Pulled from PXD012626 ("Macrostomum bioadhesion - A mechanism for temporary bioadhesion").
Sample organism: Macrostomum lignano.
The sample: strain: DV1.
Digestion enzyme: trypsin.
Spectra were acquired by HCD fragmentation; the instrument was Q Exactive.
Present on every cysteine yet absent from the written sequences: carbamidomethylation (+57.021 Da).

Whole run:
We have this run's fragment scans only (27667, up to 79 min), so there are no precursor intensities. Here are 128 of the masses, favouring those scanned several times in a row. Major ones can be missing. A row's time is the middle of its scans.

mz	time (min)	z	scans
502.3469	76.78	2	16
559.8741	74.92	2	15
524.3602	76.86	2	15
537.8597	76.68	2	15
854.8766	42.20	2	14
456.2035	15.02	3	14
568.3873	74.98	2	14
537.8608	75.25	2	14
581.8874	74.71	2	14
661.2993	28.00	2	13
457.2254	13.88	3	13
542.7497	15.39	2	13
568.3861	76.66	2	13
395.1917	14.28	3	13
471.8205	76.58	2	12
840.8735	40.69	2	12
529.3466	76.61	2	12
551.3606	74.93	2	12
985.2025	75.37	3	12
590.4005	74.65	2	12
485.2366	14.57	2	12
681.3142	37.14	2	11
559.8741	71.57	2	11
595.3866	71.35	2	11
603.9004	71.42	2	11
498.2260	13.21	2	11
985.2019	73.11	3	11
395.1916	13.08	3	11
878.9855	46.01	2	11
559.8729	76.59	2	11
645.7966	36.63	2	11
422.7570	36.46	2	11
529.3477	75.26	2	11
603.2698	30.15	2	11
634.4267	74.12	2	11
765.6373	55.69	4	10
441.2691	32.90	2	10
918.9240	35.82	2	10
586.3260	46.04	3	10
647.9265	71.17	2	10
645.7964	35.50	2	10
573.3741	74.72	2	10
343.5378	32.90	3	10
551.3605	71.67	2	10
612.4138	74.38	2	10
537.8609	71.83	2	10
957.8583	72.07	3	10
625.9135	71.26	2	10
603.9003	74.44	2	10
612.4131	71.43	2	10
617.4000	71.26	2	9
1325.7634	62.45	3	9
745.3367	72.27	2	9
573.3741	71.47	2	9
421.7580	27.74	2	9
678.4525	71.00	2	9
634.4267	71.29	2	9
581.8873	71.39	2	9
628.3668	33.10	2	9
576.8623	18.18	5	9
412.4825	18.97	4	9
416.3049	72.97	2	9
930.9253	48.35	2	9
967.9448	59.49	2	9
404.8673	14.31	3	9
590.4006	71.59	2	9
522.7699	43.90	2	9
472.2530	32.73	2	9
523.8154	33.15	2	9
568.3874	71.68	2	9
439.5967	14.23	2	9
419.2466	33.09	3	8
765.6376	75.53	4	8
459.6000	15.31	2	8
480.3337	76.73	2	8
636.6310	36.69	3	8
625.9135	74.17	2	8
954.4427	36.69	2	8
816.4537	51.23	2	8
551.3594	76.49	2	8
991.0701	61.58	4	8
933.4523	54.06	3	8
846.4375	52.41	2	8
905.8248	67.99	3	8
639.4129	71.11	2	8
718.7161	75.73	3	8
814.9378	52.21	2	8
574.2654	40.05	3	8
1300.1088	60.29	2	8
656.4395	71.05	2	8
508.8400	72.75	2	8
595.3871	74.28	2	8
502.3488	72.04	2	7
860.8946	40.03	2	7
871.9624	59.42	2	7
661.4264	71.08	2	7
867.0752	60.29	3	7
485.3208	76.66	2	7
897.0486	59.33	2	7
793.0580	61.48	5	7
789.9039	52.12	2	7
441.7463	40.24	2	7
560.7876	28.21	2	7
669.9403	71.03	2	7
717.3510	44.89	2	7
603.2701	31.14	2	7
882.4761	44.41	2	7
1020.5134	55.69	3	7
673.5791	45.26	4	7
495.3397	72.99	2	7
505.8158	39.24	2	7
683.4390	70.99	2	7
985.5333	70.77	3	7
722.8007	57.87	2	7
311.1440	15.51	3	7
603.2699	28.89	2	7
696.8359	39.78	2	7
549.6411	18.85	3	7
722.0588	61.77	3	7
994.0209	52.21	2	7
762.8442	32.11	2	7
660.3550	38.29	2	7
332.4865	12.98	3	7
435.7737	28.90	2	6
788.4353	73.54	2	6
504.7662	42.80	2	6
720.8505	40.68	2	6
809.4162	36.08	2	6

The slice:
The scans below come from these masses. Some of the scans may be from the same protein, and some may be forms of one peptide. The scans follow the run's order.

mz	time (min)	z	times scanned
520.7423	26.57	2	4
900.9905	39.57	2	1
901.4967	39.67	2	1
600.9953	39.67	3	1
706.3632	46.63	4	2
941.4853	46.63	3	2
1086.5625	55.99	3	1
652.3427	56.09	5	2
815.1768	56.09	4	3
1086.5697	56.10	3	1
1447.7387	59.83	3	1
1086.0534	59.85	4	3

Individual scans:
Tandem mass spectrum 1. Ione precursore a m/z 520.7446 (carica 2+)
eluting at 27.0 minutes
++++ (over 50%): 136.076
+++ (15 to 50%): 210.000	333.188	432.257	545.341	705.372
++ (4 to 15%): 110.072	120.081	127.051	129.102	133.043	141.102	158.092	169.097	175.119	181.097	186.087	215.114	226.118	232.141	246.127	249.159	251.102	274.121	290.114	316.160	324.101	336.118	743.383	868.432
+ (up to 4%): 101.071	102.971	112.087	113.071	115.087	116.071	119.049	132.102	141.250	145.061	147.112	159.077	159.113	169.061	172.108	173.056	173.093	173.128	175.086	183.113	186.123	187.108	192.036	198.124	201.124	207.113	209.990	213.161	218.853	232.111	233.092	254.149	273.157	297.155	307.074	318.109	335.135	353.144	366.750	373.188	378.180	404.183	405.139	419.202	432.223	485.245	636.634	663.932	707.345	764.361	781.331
Candidate: GDYCIVTGR - very strong
Protein: Nucleoside diphosphate kinase (BOX15_Mlig008873g3, A0A267FLE0)
Labelled peaks:
* 112.087 = imm R-NH3
* 133.043 = imm C(cam)
* 136.076 = imm Y
* 145.061 = a2+
* 158.092 = y1-NH3+
* 159.077 = int. TG
* 173.056 = b2+
* 173.128 = int. VT-CO
* 175.119 = y1+
* 183.113 = int. VT-H2O
* 201.124 = int. VT
* 213.161 = int. IV
* 215.114 = y2-NH3+
* 232.141 = y2+
* 246.127 = int. CI-CO
* 274.121 = int. CI
* 316.160 = y3-NH3+
* 318.109 = b3-H2O+
* 324.101 = int. YC
* 333.188 = y3+
* 336.118 = b3+
* 373.188 = int. CIV
* 432.257 = y4+
* 545.341 = y5+
* 705.372 = y6+
* 868.432 = y7+

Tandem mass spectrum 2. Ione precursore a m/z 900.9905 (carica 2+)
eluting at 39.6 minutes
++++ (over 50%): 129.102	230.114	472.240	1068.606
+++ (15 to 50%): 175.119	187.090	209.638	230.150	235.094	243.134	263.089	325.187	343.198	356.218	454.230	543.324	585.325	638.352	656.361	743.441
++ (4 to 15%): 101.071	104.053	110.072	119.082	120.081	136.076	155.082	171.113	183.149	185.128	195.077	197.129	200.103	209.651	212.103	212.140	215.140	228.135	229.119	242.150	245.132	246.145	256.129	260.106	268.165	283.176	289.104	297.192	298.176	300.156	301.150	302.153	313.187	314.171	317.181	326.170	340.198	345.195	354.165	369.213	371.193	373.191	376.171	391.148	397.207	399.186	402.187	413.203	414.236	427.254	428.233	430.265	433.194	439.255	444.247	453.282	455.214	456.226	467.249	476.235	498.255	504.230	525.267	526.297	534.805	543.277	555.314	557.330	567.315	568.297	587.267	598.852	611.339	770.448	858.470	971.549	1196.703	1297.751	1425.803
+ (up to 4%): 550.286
Candidate: MMLGATKPIDSLPGTIR - very strong
Protein: Nucleoside diphosphate kinase (BOX15_Mlig008873g3, A0A267FLE0)
Labelled peaks:
* 104.053 = imm M
* 175.119 = y1+
* 212.103 = int. GAT-H2O
* 230.114 = int. GAT
* 235.094 = a2+
* 242.150 = int. LGA
* 256.129 = int. PGT
* 263.089 = b2+
* 268.165 = int. LPG
* 298.176 = int. SLP
* 302.153 = int. MLG
* 326.170 = int. PID
* 343.198 = int. LGAT
* 369.213 = int. LPGT
* 373.191 = int. MLGA
* 376.171 = b3+
* 413.203 = int. PIDS
* 433.194 = b4+
* 476.235 = a5+
* 504.230 = b5+
* 526.297 = y5-NH3+
* 534.805 = y10++
* 543.324 = y5+
* 587.267 = b6-H2O+
* 598.852 = y11++
* 743.441 = y7+
* 858.470 = y8+
* 971.549 = y9+
* 1068.606 = y10+
* 1196.703 = y11+
* 1297.751 = y12+
* 1425.803 = y14+

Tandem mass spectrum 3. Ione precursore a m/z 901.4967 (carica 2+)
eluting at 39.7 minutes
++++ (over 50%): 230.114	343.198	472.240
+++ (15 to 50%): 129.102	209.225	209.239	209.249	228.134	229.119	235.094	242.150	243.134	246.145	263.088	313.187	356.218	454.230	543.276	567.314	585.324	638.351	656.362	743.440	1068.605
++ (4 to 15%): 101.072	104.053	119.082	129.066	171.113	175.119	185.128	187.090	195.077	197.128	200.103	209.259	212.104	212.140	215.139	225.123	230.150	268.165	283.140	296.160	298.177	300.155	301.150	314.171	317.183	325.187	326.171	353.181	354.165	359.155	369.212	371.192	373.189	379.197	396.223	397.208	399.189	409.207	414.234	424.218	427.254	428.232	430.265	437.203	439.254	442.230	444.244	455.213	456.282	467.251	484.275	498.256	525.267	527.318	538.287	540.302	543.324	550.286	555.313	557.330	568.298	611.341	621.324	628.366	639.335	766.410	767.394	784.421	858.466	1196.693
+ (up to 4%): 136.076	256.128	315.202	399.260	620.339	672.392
Candidate: MMLGATKPIDSLPGTIR at M+1 - moderate
Protein: Nucleoside diphosphate kinase (BOX15_Mlig008873g3, A0A267FLE0), if the peptide is right
Labelled peaks:
* 104.053 = imm M
* 175.119 = y1+
* 235.094 = a2+
* 263.088 = b2+
* 543.324 = y5+
* 743.440 = y7+
* 858.466 = y8+
* 1068.605 = y10+
* 1196.693 = y11+

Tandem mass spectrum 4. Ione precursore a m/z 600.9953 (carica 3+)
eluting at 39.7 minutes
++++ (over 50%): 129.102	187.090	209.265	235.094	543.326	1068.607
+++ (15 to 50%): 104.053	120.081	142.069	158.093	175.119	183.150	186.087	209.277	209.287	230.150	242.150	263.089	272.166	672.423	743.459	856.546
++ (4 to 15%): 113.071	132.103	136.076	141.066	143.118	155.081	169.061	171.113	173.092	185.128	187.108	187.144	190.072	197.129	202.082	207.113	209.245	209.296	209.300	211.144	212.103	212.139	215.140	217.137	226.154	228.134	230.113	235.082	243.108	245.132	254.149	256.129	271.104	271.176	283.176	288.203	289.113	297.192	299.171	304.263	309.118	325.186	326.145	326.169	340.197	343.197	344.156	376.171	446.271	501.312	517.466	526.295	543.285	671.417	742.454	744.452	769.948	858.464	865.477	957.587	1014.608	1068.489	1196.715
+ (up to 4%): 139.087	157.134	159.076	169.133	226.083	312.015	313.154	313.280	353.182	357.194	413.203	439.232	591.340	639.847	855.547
Same neutral mass as scan 2, in a different charge state and at about the same time. The peaks in common include that scan's b2+, b3+, y1+, y5+, y8+ and y10+.
Candidate: MMLGATKPIDSLPGTIR - very strong
Protein: Nucleoside diphosphate kinase (BOX15_Mlig008873g3, A0A267FLE0)
Labelled peaks:
* 104.053 = imm M
* 158.093 = y1-NH3+
* 175.119 = y1+
* 212.103 = int. GAT-H2O
* 230.113 = int. GAT
* 235.094 = a2+
* 242.150 = int. LGA
* 256.129 = int. PGT
* 263.089 = b2+
* 271.176 = y2-NH3+
* 272.166 = y5++
* 288.203 = y2+
* 326.169 = int. PID
* 343.197 = int. LGAT
* 376.171 = b3+
* 413.203 = int. PIDS
* 446.271 = y4+
* 526.295 = y5-NH3+
* 543.326 = y5+
* 769.948 = y15++
* 858.464 = y8+
* 1068.607 = y10+
Likely co-fragmented peptide: NAGTIAGLNVLR (2+, m/z 599.85): b2+ 186.087, b3+ 243.108, b4+ 344.156, y4+ 501.312, y6+ 671.417, y7+ 742.454, y8+ 855.547

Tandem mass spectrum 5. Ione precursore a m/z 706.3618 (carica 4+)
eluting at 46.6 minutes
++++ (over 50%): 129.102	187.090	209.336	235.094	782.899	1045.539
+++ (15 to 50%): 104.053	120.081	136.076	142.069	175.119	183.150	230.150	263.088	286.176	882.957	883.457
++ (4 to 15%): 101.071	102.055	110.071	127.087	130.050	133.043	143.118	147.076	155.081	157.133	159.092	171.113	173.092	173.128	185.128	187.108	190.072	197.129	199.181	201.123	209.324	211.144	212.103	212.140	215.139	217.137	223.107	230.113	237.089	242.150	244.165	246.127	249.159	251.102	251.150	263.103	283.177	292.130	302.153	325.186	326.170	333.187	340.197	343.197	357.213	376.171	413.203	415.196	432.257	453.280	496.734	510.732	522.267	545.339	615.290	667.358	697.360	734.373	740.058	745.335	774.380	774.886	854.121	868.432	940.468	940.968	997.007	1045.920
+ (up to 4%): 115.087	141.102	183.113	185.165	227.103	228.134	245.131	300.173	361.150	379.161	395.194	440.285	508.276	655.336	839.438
Relative to scan 2, this peptide measures about 1021.45 Da heavier. The peaks in common include that scan's b2+, b3+ and y1+. Shifted by that mass, divided by the ion's charge: that scan's y10++ to 1045.539 (y19++ here).
Candidate: MMLGATKPIDSLPGTIRGDYCIVTGR - very strong
Protein: Nucleoside diphosphate kinase (BOX15_Mlig008873g3, A0A267FLE0)
Labelled peaks:
* 104.053 = imm M
* 133.043 = imm C(cam)
* 136.076 = imm Y
* 175.119 = y1+
* 212.103 = int. GAT-H2O
* 230.113 = int. GAT
* 235.094 = a2+
* 242.150 = int. LGA
* 263.088 = b2+
* 302.153 = int. MLG
* 326.170 = int. PID
* 333.187 = y3+
* 343.197 = int. LGAT
* 376.171 = b3+
* 413.203 = int. PIDS
* 432.257 = y4+
* 440.285 = int. TKPI
* 522.267 = y14+++
* 545.339 = y5+
* 655.336 = y11++
* 697.360 = y19+++
* 734.373 = y13++
* 740.058 = y20+++
* 774.380 = y14-NH3++
* 774.886 = y14-NH3++ isotope
* 782.899 = y14++
* 839.438 = y15++
* 854.121 = y24+++
* 868.432 = y7+
* 882.957 = y16++
* 883.457 = y16++ isotope
* 940.468 = y17++
* 940.968 = y17++ isotope
* 997.007 = y18++
* 1045.539 = y19++

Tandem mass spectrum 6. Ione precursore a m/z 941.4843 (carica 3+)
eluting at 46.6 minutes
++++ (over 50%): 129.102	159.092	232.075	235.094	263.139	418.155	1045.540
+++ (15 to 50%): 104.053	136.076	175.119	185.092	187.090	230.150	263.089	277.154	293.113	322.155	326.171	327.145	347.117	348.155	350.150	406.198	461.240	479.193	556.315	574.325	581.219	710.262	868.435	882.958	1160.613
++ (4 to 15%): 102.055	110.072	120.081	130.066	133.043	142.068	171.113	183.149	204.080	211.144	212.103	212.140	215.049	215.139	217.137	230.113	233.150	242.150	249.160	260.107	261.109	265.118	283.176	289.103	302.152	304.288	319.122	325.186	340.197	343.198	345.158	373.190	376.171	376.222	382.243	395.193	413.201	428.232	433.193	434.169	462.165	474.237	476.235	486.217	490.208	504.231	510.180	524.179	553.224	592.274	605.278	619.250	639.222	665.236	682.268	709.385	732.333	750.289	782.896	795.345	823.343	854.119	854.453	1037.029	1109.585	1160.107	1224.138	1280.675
The same neutral mass as scan 5, in a different charge state and at about the same time. Shared peaks include that scan's b2+, b3+, y1+, y7+, y14++, y16++, y19++ and y24+++.
Candidate: MMLGATKPIDSLPGTIRGDYCIVTGR - strong
Protein: Nucleoside diphosphate kinase (BOX15_Mlig008873g3, A0A267FLE0)
Labelled peaks:
* 104.053 = imm M
* 133.043 = imm C(cam)
* 136.076 = imm Y
* 175.119 = y1+
* 212.103 = int. GAT-H2O
* 230.113 = int. GAT
* 235.094 = a2+
* 242.150 = int. LGA
* 263.089 = b2+
* 302.152 = int. MLG
* 326.171 = int. PID
* 343.198 = int. LGAT
* 373.190 = int. CIV
* 376.171 = b3+
* 413.201 = int. PIDS
* 433.193 = b4+
* 474.237 = int. CIVT
* 476.235 = a5+
* 486.217 = b5-H2O+
* 504.231 = b5+
* 605.278 = b6+
* 782.896 = y14++
* 854.119 = y24+++
* 854.453 = y24+++ isotope
* 868.435 = y7+
* 882.958 = y16++
* 1037.029 = y19-NH3++
* 1045.540 = y19++
* 1109.585 = y20++
* 1160.107 = y21++
* 1160.613 = y21++ isotope
* 1224.138 = y23++
* 1280.675 = y24++

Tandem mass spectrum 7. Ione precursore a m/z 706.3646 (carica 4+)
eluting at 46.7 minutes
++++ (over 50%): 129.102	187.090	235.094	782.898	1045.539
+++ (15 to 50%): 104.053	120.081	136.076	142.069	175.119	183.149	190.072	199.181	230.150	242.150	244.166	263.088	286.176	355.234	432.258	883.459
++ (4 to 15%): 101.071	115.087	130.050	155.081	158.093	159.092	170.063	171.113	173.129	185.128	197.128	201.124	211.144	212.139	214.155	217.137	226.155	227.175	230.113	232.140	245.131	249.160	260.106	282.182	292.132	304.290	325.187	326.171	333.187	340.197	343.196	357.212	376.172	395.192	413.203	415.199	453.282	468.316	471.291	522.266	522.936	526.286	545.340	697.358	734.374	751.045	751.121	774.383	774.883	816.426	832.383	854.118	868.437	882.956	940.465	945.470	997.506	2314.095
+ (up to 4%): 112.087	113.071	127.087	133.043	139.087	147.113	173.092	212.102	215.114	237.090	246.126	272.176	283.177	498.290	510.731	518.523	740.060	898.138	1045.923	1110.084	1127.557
Same neutral mass as scan 6, in a different charge state and at about the same time. Shared peaks include that scan's b2+, b3+, y1+, y7+, y14++, y16++, y19++ and y24+++.
Candidate: MMLGATKPIDSLPGTIRGDYCIVTGR - very strong
Protein: Nucleoside diphosphate kinase (BOX15_Mlig008873g3, A0A267FLE0)
Labelled peaks:
* 104.053 = imm M
* 112.087 = imm R-NH3
* 133.043 = imm C(cam)
* 136.076 = imm Y
* 158.093 = y1-NH3+
* 175.119 = y1+
* 212.102 = int. GAT-H2O
* 215.114 = y2-NH3+
* 230.113 = int. GAT
* 232.140 = y2+
* 235.094 = a2+
* 242.150 = int. LGA
* 263.088 = b2+
* 326.171 = int. PID
* 333.187 = y3+
* 343.196 = int. LGAT
* 376.172 = b3+
* 413.203 = int. PIDS
* 432.258 = y4+
* 522.266 = y14+++
* 526.286 = int. PIDSL
* 545.340 = y5+
* 697.358 = y19+++
* 734.374 = y13++
* 740.060 = y20+++
* 774.383 = y14-NH3++
* 774.883 = y14-NH3++ isotope
* 782.898 = y14++
* 816.426 = y23+++
* 854.118 = y24+++
* 868.437 = y7+
* 882.956 = y16++
* 883.459 = b25+++
* 940.465 = y17++
* 1045.539 = y19++
* 1127.557 = b11-H2O+

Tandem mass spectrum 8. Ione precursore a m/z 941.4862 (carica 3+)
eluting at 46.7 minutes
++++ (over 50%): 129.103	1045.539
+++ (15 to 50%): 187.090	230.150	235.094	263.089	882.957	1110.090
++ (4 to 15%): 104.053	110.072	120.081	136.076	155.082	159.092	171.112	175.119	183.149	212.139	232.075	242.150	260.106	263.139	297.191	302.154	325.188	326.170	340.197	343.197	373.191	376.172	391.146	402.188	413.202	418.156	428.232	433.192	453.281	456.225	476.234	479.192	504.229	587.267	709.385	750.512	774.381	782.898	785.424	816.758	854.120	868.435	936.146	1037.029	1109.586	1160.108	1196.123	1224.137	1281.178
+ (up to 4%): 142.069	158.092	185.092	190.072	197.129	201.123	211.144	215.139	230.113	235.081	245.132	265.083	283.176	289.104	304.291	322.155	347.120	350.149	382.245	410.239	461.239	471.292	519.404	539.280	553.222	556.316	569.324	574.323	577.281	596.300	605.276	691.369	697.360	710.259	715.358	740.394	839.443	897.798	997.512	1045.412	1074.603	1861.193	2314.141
The same precursor as scan 6 and at about the same time. Shared peaks include scan 6's y7+, y14++, y16++, y19++, y20++, y21++, y23++ and y24+++.
Candidate: MMLGATKPIDSLPGTIRGDYCIVTGR - strong
Protein: Nucleoside diphosphate kinase (BOX15_Mlig008873g3, A0A267FLE0)
Labelled peaks:
* 104.053 = imm M
* 136.076 = imm Y
* 155.082 = int. PG
* 158.092 = y1-NH3+
* 171.112 = int. LG
* 175.119 = y1+
* 183.149 = int. PI-CO
* 197.129 = int. TI-H2O
* 201.123 = int. SL
* 211.144 = int. PI
* 212.139 = int. TK-H2O
* 215.139 = int. TI
* 230.113 = int. GAT
* 230.150 = int. TK
* 235.094 = a2+
* 242.150 = int. LGA
* 245.132 = int. ML
* 263.089 = b2+
* 302.154 = int. MLG
* 326.170 = int. PID
* 343.197 = int. LGAT
* 373.191 = int. CIV
* 376.172 = b3+
* 413.202 = int. PIDS
* 433.192 = b4+
* 476.234 = a5+
* 504.229 = b5+
* 577.281 = a6+
* 587.267 = b6-H2O+
* 605.276 = b6+
* 715.358 = b7-H2O+
* 774.381 = y14-NH3++
* 782.898 = y14++
* 839.443 = y15++
* 854.120 = y24+++
* 868.435 = y7+
* 882.957 = y16++
* 897.798 = y25+++
* 1037.029 = y19-NH3++
* 1045.539 = y19++
* 1109.586 = y20++
* 1110.090 = y20++ isotope
* 1160.108 = y21++
* 1224.137 = y23++

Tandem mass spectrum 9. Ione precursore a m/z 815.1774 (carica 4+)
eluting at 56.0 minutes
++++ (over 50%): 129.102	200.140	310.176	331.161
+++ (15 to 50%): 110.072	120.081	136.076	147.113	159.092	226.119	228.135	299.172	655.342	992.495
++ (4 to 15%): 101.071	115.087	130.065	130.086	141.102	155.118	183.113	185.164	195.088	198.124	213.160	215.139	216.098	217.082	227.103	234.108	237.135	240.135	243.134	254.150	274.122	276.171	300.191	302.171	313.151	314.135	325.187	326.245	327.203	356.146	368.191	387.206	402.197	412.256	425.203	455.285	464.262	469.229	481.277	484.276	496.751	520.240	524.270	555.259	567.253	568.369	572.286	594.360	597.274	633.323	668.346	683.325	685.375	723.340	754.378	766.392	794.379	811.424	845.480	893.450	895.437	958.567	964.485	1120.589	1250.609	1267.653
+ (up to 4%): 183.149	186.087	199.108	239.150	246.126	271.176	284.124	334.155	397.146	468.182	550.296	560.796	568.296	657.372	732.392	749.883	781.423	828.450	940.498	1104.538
Candidate: NIVHGSDAVASAQKEIALWFKPEELVDYK - very strong
Protein: Nucleoside diphosphate kinase (BOX15_Mlig008873g3, A0A267FLE0)
Labelled peaks:
* 101.071 = imm Q
* 110.072 = imm H
* 120.081 = imm F
* 129.102 = y1-H2O+
* 130.086 = y1-NH3+
* 136.076 = imm Y
* 147.113 = y1+
* 159.092 = imm W
* 200.140 = a2+
* 228.135 = b2+
* 310.176 = y2+
* 327.203 = b3+
* 356.146 = int. PEE
* 397.146 = int. HGSD
* 425.203 = y3+
* 464.262 = b4+
* 469.229 = int. PEEL
* 496.751 = y8++
* 524.270 = y4+
* 560.796 = y9++
* 568.296 = int. PEELV
* 683.325 = int. PEELVD
* 723.340 = b7+
* 754.378 = b15++
* 766.392 = y6+
* 794.379 = b8+
* 893.450 = b9+
* 895.437 = y7+
* 940.498 = y15++
* 964.485 = b10+
* 992.495 = y8+
* 1104.538 = b12-H2O+
* 1120.589 = y9+
* 1250.609 = b13+
* 1267.653 = y10+

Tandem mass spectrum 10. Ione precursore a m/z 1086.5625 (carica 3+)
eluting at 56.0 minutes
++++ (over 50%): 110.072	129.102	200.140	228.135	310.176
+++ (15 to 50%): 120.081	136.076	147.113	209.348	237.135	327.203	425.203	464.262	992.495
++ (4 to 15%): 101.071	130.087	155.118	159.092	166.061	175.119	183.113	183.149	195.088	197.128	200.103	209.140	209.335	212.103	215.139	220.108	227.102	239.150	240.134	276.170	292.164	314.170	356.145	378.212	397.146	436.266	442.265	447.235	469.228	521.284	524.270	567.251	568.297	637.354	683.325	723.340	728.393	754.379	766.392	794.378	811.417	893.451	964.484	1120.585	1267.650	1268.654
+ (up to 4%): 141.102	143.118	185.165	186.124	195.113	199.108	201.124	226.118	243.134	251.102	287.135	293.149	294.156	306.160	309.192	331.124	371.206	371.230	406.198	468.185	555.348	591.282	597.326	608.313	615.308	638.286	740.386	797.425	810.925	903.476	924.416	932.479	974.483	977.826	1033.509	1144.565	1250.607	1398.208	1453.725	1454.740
The same neutral mass as scan 9, at another charge and at about the same time. Shared peaks include that scan's y1+, y2+, y3+, y4+, y6+, y8+, y9+ and y10+.
Candidate: NIVHGSDAVASAQKEIALWFKPEELVDYK - very strong
Protein: Nucleoside diphosphate kinase (BOX15_Mlig008873g3, A0A267FLE0)
Labelled peaks:
* 101.071 = imm Q
* 110.072 = imm H
* 120.081 = imm F
* 129.102 = y1-H2O+
* 130.087 = y1-NH3+
* 136.076 = imm Y
* 147.113 = y1+
* 159.092 = imm W
* 195.088 = int. HG
* 199.108 = int. PE-CO
* 200.103 = int. AQ
* 200.140 = a2+
* 209.140 = int. VH-CO
* 215.139 = int. EI-CO
* 227.102 = int. PE
* 228.135 = b2+
* 237.135 = int. VH
* 243.134 = int. EI
* 276.170 = int. FK
* 287.135 = int. SAQ
* 292.164 = y2-H2O+
* 293.149 = y2-NH3+
* 294.156 = int. VHG
* 309.192 = b3-H2O+
* 310.176 = y2+
* 314.170 = int. EIA
* 327.203 = b3+
* 331.124 = int. GSDA
* 356.145 = int. PEE
* 371.206 = int. ALW
* 371.230 = int. KEI
* 397.146 = int. HGSD
* 425.203 = y3+
* 436.266 = a4+
* 442.265 = int. KEIA
* 464.262 = b4+
* 469.228 = int. PEEL
* 521.284 = b5+
* 524.270 = y4+
* 568.297 = int. PEELV
* 591.282 = b6-NH3+
* 608.313 = b6+
* 637.354 = y5+
* 683.325 = int. PEELVD
* 723.340 = b7+
* 754.379 = b15++
* 766.392 = y6+
* 794.378 = b8+
* 810.925 = b16++
* 893.451 = b9+
* 964.484 = b10+
* 974.483 = y8-H2O+
* 992.495 = y8+
* 1033.509 = b11-H2O+
* 1120.585 = y9+
* 1250.607 = b13+
* 1267.650 = y10+
* 1268.654 = y10+ isotope
* 1453.725 = y11+
* 1454.740 = y11+ isotope

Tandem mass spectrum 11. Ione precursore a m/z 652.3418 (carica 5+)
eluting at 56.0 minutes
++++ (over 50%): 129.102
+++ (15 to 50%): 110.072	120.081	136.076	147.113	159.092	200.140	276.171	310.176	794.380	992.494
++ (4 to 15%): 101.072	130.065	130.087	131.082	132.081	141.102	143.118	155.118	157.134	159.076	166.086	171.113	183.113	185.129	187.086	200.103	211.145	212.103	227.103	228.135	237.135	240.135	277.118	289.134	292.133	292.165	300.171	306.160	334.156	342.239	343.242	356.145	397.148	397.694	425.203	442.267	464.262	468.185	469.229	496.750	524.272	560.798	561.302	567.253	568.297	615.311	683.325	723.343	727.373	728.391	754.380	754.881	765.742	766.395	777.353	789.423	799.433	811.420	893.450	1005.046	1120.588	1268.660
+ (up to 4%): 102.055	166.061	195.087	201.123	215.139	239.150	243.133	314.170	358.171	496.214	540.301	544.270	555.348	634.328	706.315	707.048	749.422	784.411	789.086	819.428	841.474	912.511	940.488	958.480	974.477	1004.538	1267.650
The same neutral mass as scan 10, at another charge and at about the same time. The peaks in common include scan 10's y1+, y2+, y3+, y4+, y6+, y8+, y9+ and y10+.
Candidate: NIVHGSDAVASAQKEIALWFKPEELVDYK - very strong
Protein: Nucleoside diphosphate kinase (BOX15_Mlig008873g3, A0A267FLE0)
Labelled peaks:
* 101.072 = imm Q
* 102.055 = imm E
* 110.072 = imm H
* 120.081 = imm F
* 129.102 = y1-H2O+
* 130.087 = y1-NH3+
* 131.082 = int. AS-CO
* 136.076 = imm Y
* 143.118 = int. AV-CO
* 147.113 = y1+
* 157.134 = int. IA-CO
* 159.076 = int. AS
* 159.092 = imm W
* 171.113 = int. AV
* 185.129 = int. IA
* 195.087 = int. HG
* 200.103 = int. AQ
* 200.140 = a2+
* 215.139 = int. EI-CO
* 227.103 = int. PE
* 228.135 = b2+
* 237.135 = int. VH
* 243.133 = int. EI
* 276.171 = int. FK
* 292.165 = y2-H2O+
* 300.171 = int. LW
* 306.160 = int. WF-CO
* 310.176 = y2+
* 314.170 = int. EIA
* 334.156 = int. WF
* 356.145 = int. PEE
* 358.171 = int. ASAQ
* 397.148 = int. HGSD
* 397.694 = b8++
* 425.203 = y3+
* 442.267 = int. KEIA
* 464.262 = b4+
* 469.229 = int. PEEL
* 496.750 = y8++
* 524.272 = y4+
* 560.798 = y9++
* 561.302 = y9++ isotope
* 568.297 = int. PEELV
* 634.328 = y10++
* 683.325 = int. PEELVD
* 706.315 = b7-NH3+
* 723.343 = b7+
* 727.373 = y11++
* 754.380 = b15++
* 754.881 = b15++ isotope
* 766.395 = y6+
* 777.353 = b8-NH3+
* 789.086 = y20+++
* 789.423 = y20+++ isotope
* 794.380 = b8+
* 819.428 = y13++
* 893.450 = b9+
* 940.488 = y15++
* 974.477 = y8-H2O+
* 992.494 = y8+
* 1004.538 = y16++
* 1005.046 = y16++ isotope
* 1120.588 = y9+
* 1267.650 = y10+
* 1268.660 = y10+ isotope

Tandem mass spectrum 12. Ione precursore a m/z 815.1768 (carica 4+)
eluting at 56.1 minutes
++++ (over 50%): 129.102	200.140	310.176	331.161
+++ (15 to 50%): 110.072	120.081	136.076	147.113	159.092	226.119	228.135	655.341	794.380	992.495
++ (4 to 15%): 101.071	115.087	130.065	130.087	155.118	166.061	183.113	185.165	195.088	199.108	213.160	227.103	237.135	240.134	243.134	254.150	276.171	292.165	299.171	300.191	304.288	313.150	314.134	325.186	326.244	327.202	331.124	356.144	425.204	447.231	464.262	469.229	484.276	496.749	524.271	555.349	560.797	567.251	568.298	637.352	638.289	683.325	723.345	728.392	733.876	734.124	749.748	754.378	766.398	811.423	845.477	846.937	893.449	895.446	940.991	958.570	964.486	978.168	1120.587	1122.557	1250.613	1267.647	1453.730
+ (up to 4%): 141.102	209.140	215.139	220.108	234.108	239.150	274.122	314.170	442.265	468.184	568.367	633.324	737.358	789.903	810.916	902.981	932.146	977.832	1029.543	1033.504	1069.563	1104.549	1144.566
Same precursor as scan 9 and at about the same time. The peaks in common include scan 9's y4+, y6+, y7+, y8+, y8++, y9+, y9++ and y10+.
Candidate: NIVHGSDAVASAQKEIALWFKPEELVDYK - very strong
Protein: Nucleoside diphosphate kinase (BOX15_Mlig008873g3, A0A267FLE0)
Labelled peaks:
* 101.071 = imm Q
* 110.072 = imm H
* 120.081 = imm F
* 129.102 = y1-H2O+
* 130.087 = y1-NH3+
* 136.076 = imm Y
* 147.113 = y1+
* 159.092 = imm W
* 185.165 = int. IV-CO
* 195.088 = int. HG
* 199.108 = int. PE-CO
* 200.140 = a2+
* 209.140 = int. VH-CO
* 213.160 = int. IV
* 215.139 = int. EI-CO
* 227.103 = int. PE
* 228.135 = b2+
* 237.135 = int. VH
* 243.134 = int. EI
* 276.171 = int. FK
* 292.165 = y2-H2O+
* 310.176 = y2+
* 314.170 = int. EIA
* 327.202 = b3+
* 331.124 = int. GSDA
* 356.144 = int. PEE
* 425.204 = y3+
* 442.265 = int. KEIA
* 447.231 = b9++
* 464.262 = b4+
* 469.229 = int. PEEL
* 496.749 = y8++
* 524.271 = y4+
* 560.797 = y9++
* 568.298 = int. PEELV
* 637.352 = y5+
* 683.325 = int. PEELVD
* 723.345 = b7+
* 754.378 = b15++
* 766.398 = y6+
* 794.380 = b8+
* 810.916 = b16++
* 893.449 = b9+
* 895.446 = y7+
* 902.981 = b18++
* 932.146 = y25+++
* 964.486 = b10+
* 977.832 = y26+++
* 978.168 = y26+++ isotope
* 992.495 = y8+
* 1033.504 = b11-H2O+
* 1069.563 = b20++
* 1104.549 = b12-H2O+
* 1120.587 = y9+
* 1122.557 = b12+
* 1250.613 = b13+
* 1267.647 = y10+
* 1453.730 = y11+

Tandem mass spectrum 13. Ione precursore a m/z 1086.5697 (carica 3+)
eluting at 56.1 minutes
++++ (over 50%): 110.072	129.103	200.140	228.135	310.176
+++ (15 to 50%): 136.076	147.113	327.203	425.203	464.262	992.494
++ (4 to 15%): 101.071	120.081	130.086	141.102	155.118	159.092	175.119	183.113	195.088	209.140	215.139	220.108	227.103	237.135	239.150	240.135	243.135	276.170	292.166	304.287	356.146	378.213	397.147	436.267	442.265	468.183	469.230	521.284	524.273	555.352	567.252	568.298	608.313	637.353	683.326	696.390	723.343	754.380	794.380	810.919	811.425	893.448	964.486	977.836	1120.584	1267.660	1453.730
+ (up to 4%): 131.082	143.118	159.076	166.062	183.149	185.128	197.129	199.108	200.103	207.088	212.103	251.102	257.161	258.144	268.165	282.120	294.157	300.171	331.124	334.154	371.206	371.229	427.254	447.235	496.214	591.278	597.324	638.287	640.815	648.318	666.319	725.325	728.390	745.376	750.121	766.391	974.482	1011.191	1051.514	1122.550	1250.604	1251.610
The same neutral mass as scan 9, in a different charge state and at about the same time. The peaks in common include that scan's y1+, y2+, y3+, y4+, y6+, y8+, y9+ and y10+.
Candidate: NIVHGSDAVASAQKEIALWFKPEELVDYK - very strong
Protein: Nucleoside diphosphate kinase (BOX15_Mlig008873g3, A0A267FLE0)
Labelled peaks:
* 101.071 = imm Q
* 110.072 = imm H
* 120.081 = imm F
* 129.103 = y1-H2O+
* 130.086 = y1-NH3+
* 131.082 = int. AS-CO
* 136.076 = imm Y
* 147.113 = y1+
* 159.076 = int. AS
* 159.092 = imm W
* 185.128 = int. IA
* 195.088 = int. HG
* 199.108 = int. PE-CO
* 200.103 = int. AQ
* 200.140 = a2+
* 209.140 = int. VH-CO
* 215.139 = int. EI-CO
* 227.103 = int. PE
* 228.135 = b2+
* 237.135 = int. VH
* 240.135 = int. KE-H2O
* 243.135 = int. EI
* 257.161 = int. QK
* 258.144 = int. KE
* 276.170 = int. FK
* 282.120 = int. HGS
* 292.166 = y2-H2O+
* 294.157 = int. VHG
* 300.171 = int. LW
* 310.176 = y2+
* 327.203 = b3+
* 331.124 = int. GSDA
* 334.154 = int. WF
* 356.146 = int. PEE
* 371.206 = int. ALW
* 371.229 = int. KEI
* 397.147 = int. HGSD
* 425.203 = y3+
* 427.254 = int. EIAL
* 436.267 = a4+
* 442.265 = int. KEIA
* 464.262 = b4+
* 469.230 = int. PEEL
* 521.284 = b5+
* 524.273 = y4+
* 568.298 = int. PEELV
* 608.313 = b6+
* 637.353 = y5+
* 683.326 = int. PEELVD
* 723.343 = b7+
* 745.376 = b15-H2O++
* 754.380 = b15++
* 766.391 = y6+
* 794.380 = b8+
* 810.919 = b16++
* 811.425 = b16++ isotope
* 893.448 = b9+
* 964.486 = b10+
* 974.482 = y8-H2O+
* 977.836 = y26+++
* 992.494 = y8+
* 1051.514 = b11+
* 1120.584 = y9+
* 1122.550 = b12+
* 1250.604 = b13+
* 1251.610 = b13+ isotope
* 1267.660 = y10+
* 1453.730 = y11+

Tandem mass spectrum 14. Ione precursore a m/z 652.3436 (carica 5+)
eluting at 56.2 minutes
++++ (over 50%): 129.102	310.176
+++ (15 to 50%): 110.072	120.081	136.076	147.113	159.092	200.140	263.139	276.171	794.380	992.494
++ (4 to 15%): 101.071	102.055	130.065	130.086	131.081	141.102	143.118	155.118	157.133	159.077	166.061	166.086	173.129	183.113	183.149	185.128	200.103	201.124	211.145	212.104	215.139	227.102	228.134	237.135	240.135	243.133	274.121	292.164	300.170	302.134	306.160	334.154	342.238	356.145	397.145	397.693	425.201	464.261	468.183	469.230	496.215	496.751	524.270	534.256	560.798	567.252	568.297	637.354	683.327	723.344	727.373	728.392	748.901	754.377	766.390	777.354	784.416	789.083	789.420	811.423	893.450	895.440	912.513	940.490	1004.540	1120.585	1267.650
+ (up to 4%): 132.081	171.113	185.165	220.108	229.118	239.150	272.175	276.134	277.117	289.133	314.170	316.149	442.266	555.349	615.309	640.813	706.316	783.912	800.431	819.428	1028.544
The same neutral mass as scan 9, at another charge and at about the same time. Shared peaks include scan 9's y6+, y7+, y8+, y8++, y9+, y9++, y10+ and y15++.
Candidate: NIVHGSDAVASAQKEIALWFKPEELVDYK - very strong
Protein: Nucleoside diphosphate kinase (BOX15_Mlig008873g3, A0A267FLE0)
Labelled peaks:
* 101.071 = imm Q
* 102.055 = imm E
* 110.072 = imm H
* 120.081 = imm F
* 129.102 = y1-H2O+
* 130.086 = y1-NH3+
* 131.081 = int. AS-CO
* 136.076 = imm Y
* 143.118 = int. AV-CO
* 147.113 = y1+
* 157.133 = int. IA-CO
* 159.077 = int. AS
* 159.092 = imm W
* 171.113 = int. AV
* 185.128 = int. IA
* 200.103 = int. AQ
* 200.140 = a2+
* 215.139 = int. EI-CO
* 227.102 = int. PE
* 228.134 = b2+
* 237.135 = int. VH
* 243.133 = int. EI
* 272.175 = int. LW-CO
* 276.171 = int. FK
* 292.164 = y2-H2O+
* 300.170 = int. LW
* 306.160 = int. WF-CO
* 310.176 = y2+
* 314.170 = int. EIA
* 334.154 = int. WF
* 356.145 = int. PEE
* 397.145 = int. HGSD
* 397.693 = b8++
* 425.201 = y3+
* 442.266 = int. KEIA
* 464.261 = b4+
* 469.230 = int. PEEL
* 496.751 = y8++
* 524.270 = y4+
* 560.798 = y9++
* 568.297 = int. PEELV
* 637.354 = y5+
* 683.327 = int. PEELVD
* 706.316 = b7-NH3+
* 723.344 = b7+
* 727.373 = y11++
* 754.377 = b15++
* 766.390 = y6+
* 777.354 = b8-NH3+
* 783.912 = y12++
* 784.416 = y12++ isotope
* 789.083 = y20+++
* 789.420 = y20+++ isotope
* 794.380 = b8+
* 819.428 = y13++
* 893.450 = b9+
* 895.440 = y7+
* 940.490 = y15++
* 992.494 = y8+
* 1004.540 = y16++
* 1120.585 = y9+
* 1267.650 = y10+

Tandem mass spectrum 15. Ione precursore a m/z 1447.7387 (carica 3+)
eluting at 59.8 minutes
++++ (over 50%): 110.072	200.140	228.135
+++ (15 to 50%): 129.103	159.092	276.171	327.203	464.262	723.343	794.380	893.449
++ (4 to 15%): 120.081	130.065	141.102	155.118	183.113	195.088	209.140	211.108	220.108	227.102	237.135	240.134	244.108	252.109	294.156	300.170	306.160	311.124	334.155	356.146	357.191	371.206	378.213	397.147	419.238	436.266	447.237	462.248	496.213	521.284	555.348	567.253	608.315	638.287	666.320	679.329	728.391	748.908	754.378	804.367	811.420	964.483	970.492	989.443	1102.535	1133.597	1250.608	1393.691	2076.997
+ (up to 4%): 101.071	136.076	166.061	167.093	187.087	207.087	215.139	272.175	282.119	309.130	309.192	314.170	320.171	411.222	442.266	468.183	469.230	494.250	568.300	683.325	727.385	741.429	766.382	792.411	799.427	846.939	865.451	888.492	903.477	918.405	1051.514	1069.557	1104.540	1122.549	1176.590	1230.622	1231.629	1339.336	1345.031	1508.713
Compared with scan 13, this peptide measures about 1083.51 Da heavier. The peaks in common include that scan's b7+, b8+, b9+, b10+, b11+, b12+, b13+ and b15++. Moved by the same mass: scan 13's y1+ to 1230.622 (y10+ here), y2+ to 1393.691 (y11+ here), y3+ to 1508.713 (y12+ here).
Candidate: NIVHGSDAVASAQKEIALWFKPEELVDYKLANHGWIYE - very strong
Protein: Nucleoside diphosphate kinase (BOX15_Mlig008873g3, A0A267FLE0)
Labelled peaks:
* 101.071 = imm Q
* 110.072 = imm H
* 120.081 = imm F
* 136.076 = imm Y
* 159.092 = imm W
* 167.093 = int. HG-CO
* 195.088 = int. HG
* 200.140 = a2+
* 209.140 = int. VH-CO
* 211.108 = b2-NH3+
* 227.102 = int. PE
* 228.135 = b2+
* 237.135 = int. VH
* 244.108 = int. GW
* 252.109 = int. NH
* 272.175 = int. LW-CO
* 276.171 = int. FK
* 282.119 = int. HGS
* 294.156 = int. VHG
* 300.170 = int. LW
* 306.160 = int. WF-CO
* 309.130 = int. NHG
* 309.192 = b3-H2O+
* 311.124 = y2+
* 314.170 = int. EIA
* 327.203 = b3+
* 334.155 = int. WF
* 356.146 = int. PEE
* 357.191 = int. GWI
* 371.206 = int. ALW
* 397.147 = int. HGSD
* 436.266 = a4+
* 442.266 = int. KEIA
* 447.237 = b4-NH3+
* 462.248 = int. WFK
* 464.262 = b4+
* 469.230 = int. PEEL
* 494.250 = int. HGWI
* 521.284 = b5+
* 568.300 = int. PEELV
* 608.315 = b6+
* 683.325 = int. PEELVD
* 723.343 = b7+
* 754.378 = b15++
* 766.382 = a8+
* 794.380 = b8+
* 804.367 = y6+
* 865.451 = a9+
* 893.449 = b9+
* 918.405 = y7+
* 964.483 = b10+
* 989.443 = y8+
* 1051.514 = b11+
* 1069.557 = b20++
* 1102.535 = y9+
* 1104.540 = b12-H2O+
* 1122.549 = b12+
* 1133.597 = b21++
* 1230.622 = y10+
* 1231.629 = y10+ isotope
* 1250.608 = b13+
* 1393.691 = y11+
* 1508.713 = y12+

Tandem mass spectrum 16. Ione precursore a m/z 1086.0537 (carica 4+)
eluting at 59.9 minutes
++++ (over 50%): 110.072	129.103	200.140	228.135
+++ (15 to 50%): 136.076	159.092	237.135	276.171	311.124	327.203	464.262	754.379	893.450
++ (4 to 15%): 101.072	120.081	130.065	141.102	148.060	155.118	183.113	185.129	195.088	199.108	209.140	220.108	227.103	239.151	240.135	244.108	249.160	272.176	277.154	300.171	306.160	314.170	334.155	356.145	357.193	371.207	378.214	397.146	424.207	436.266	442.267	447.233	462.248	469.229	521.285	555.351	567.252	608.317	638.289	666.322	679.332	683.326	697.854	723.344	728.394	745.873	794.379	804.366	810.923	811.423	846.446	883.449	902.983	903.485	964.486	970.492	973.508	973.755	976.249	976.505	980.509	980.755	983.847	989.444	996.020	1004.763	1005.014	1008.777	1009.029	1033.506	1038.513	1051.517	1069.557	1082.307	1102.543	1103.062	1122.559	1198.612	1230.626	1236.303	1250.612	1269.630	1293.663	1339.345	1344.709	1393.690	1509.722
The same neutral mass as scan 15, at another charge and at about the same time. Shared peaks include scan 15's b15++, b20++, y2+, y6+, y8+, y9+, y10+ and y11+.
Candidate: NIVHGSDAVASAQKEIALWFKPEELVDYKLANHGWIYE - very strong
Protein: Nucleoside diphosphate kinase (BOX15_Mlig008873g3, A0A267FLE0)
Labelled peaks:
* 101.072 = imm Q
* 110.072 = imm H
* 120.081 = imm F
* 136.076 = imm Y
* 148.060 = y1+
* 159.092 = imm W
* 185.129 = int. IA
* 195.088 = int. HG
* 199.108 = int. PE-CO
* 200.140 = a2+
* 209.140 = int. VH-CO
* 227.103 = int. PE
* 228.135 = b2+
* 237.135 = int. VH
* 244.108 = int. GW
* 249.160 = int. IY-CO
* 272.176 = int. LW-CO
* 276.171 = int. FK
* 277.154 = int. IY
* 300.171 = int. LW
* 306.160 = int. WF-CO
* 311.124 = y2+
* 314.170 = int. EIA
* 327.203 = b3+
* 334.155 = int. WF
* 356.145 = int. PEE
* 357.193 = int. GWI
* 371.207 = int. ALW
* 397.146 = int. HGSD
* 424.207 = y3+
* 436.266 = a4+
* 442.267 = int. KEIA
* 447.233 = b9++
* 462.248 = int. WFK
* 464.262 = b4+
* 469.229 = int. PEEL
* 521.285 = b5+
* 608.317 = b6+
* 683.326 = int. PEELVD
* 723.344 = b7+
* 745.873 = b15-NH3++
* 754.379 = b15++
* 794.379 = b8+
* 804.366 = y6+
* 810.923 = b16++
* 811.423 = b16++ isotope
* 846.446 = b17++
* 893.450 = b9+
* 902.983 = b18++
* 903.485 = b18++ isotope
* 964.486 = b10+
* 989.444 = y8+
* 996.020 = b19++
* 1033.506 = b11-H2O+
* 1038.513 = y17++
* 1051.517 = b11+
* 1069.557 = b20++
* 1102.543 = y9+
* 1122.559 = b12+
* 1230.626 = y10+
* 1250.612 = b13+
* 1393.690 = y11+

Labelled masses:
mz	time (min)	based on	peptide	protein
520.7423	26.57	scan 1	GDYCIVTGR	Nucleoside diphosphate kinase (A0A267FLE0)
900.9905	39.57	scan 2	MMLGATKPIDSLPGTIR	Nucleoside diphosphate kinase (A0A267FLE0)
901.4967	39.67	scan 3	MMLGATKPIDSLPGTIR at M+1 (uncertain)	Nucleoside diphosphate kinase (A0A267FLE0), if the peptide is right
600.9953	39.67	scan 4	MMLGATKPIDSLPGTIR	Nucleoside diphosphate kinase (A0A267FLE0)
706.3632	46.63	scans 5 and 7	MMLGATKPIDSLPGTIRGDYCIVTGR	Nucleoside diphosphate kinase (A0A267FLE0)
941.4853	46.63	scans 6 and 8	MMLGATKPIDSLPGTIRGDYCIVTGR	Nucleoside diphosphate kinase (A0A267FLE0)
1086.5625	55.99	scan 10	NIVHGSDAVASAQKEIALWFKPEELVDYK	Nucleoside diphosphate kinase (A0A267FLE0)
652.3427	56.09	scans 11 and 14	NIVHGSDAVASAQKEIALWFKPEELVDYK	Nucleoside diphosphate kinase (A0A267FLE0)
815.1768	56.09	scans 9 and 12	NIVHGSDAVASAQKEIALWFKPEELVDYK	Nucleoside diphosphate kinase (A0A267FLE0)
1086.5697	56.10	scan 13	NIVHGSDAVASAQKEIALWFKPEELVDYK	Nucleoside diphosphate kinase (A0A267FLE0)
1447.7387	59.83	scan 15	NIVHGSDAVASAQKEIALWFKPEELVDYKLANHGWIYE	Nucleoside diphosphate kinase (A0A267FLE0)
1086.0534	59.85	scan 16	NIVHGSDAVASAQKEIALWFKPEELVDYKLANHGWIYE	Nucleoside diphosphate kinase (A0A267FLE0)

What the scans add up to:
- Scans 1, 2, 4, 5, 6, 7, 8, 9, 10, 11, 12, 13, 14, 15 and 16: 5 peptides of Nucleoside diphosphate kinase (BOX15_Mlig008873g3, A0A267FLE0). These scans cover residues 94-157 of its 157 residues. Scan 3 may belong here too.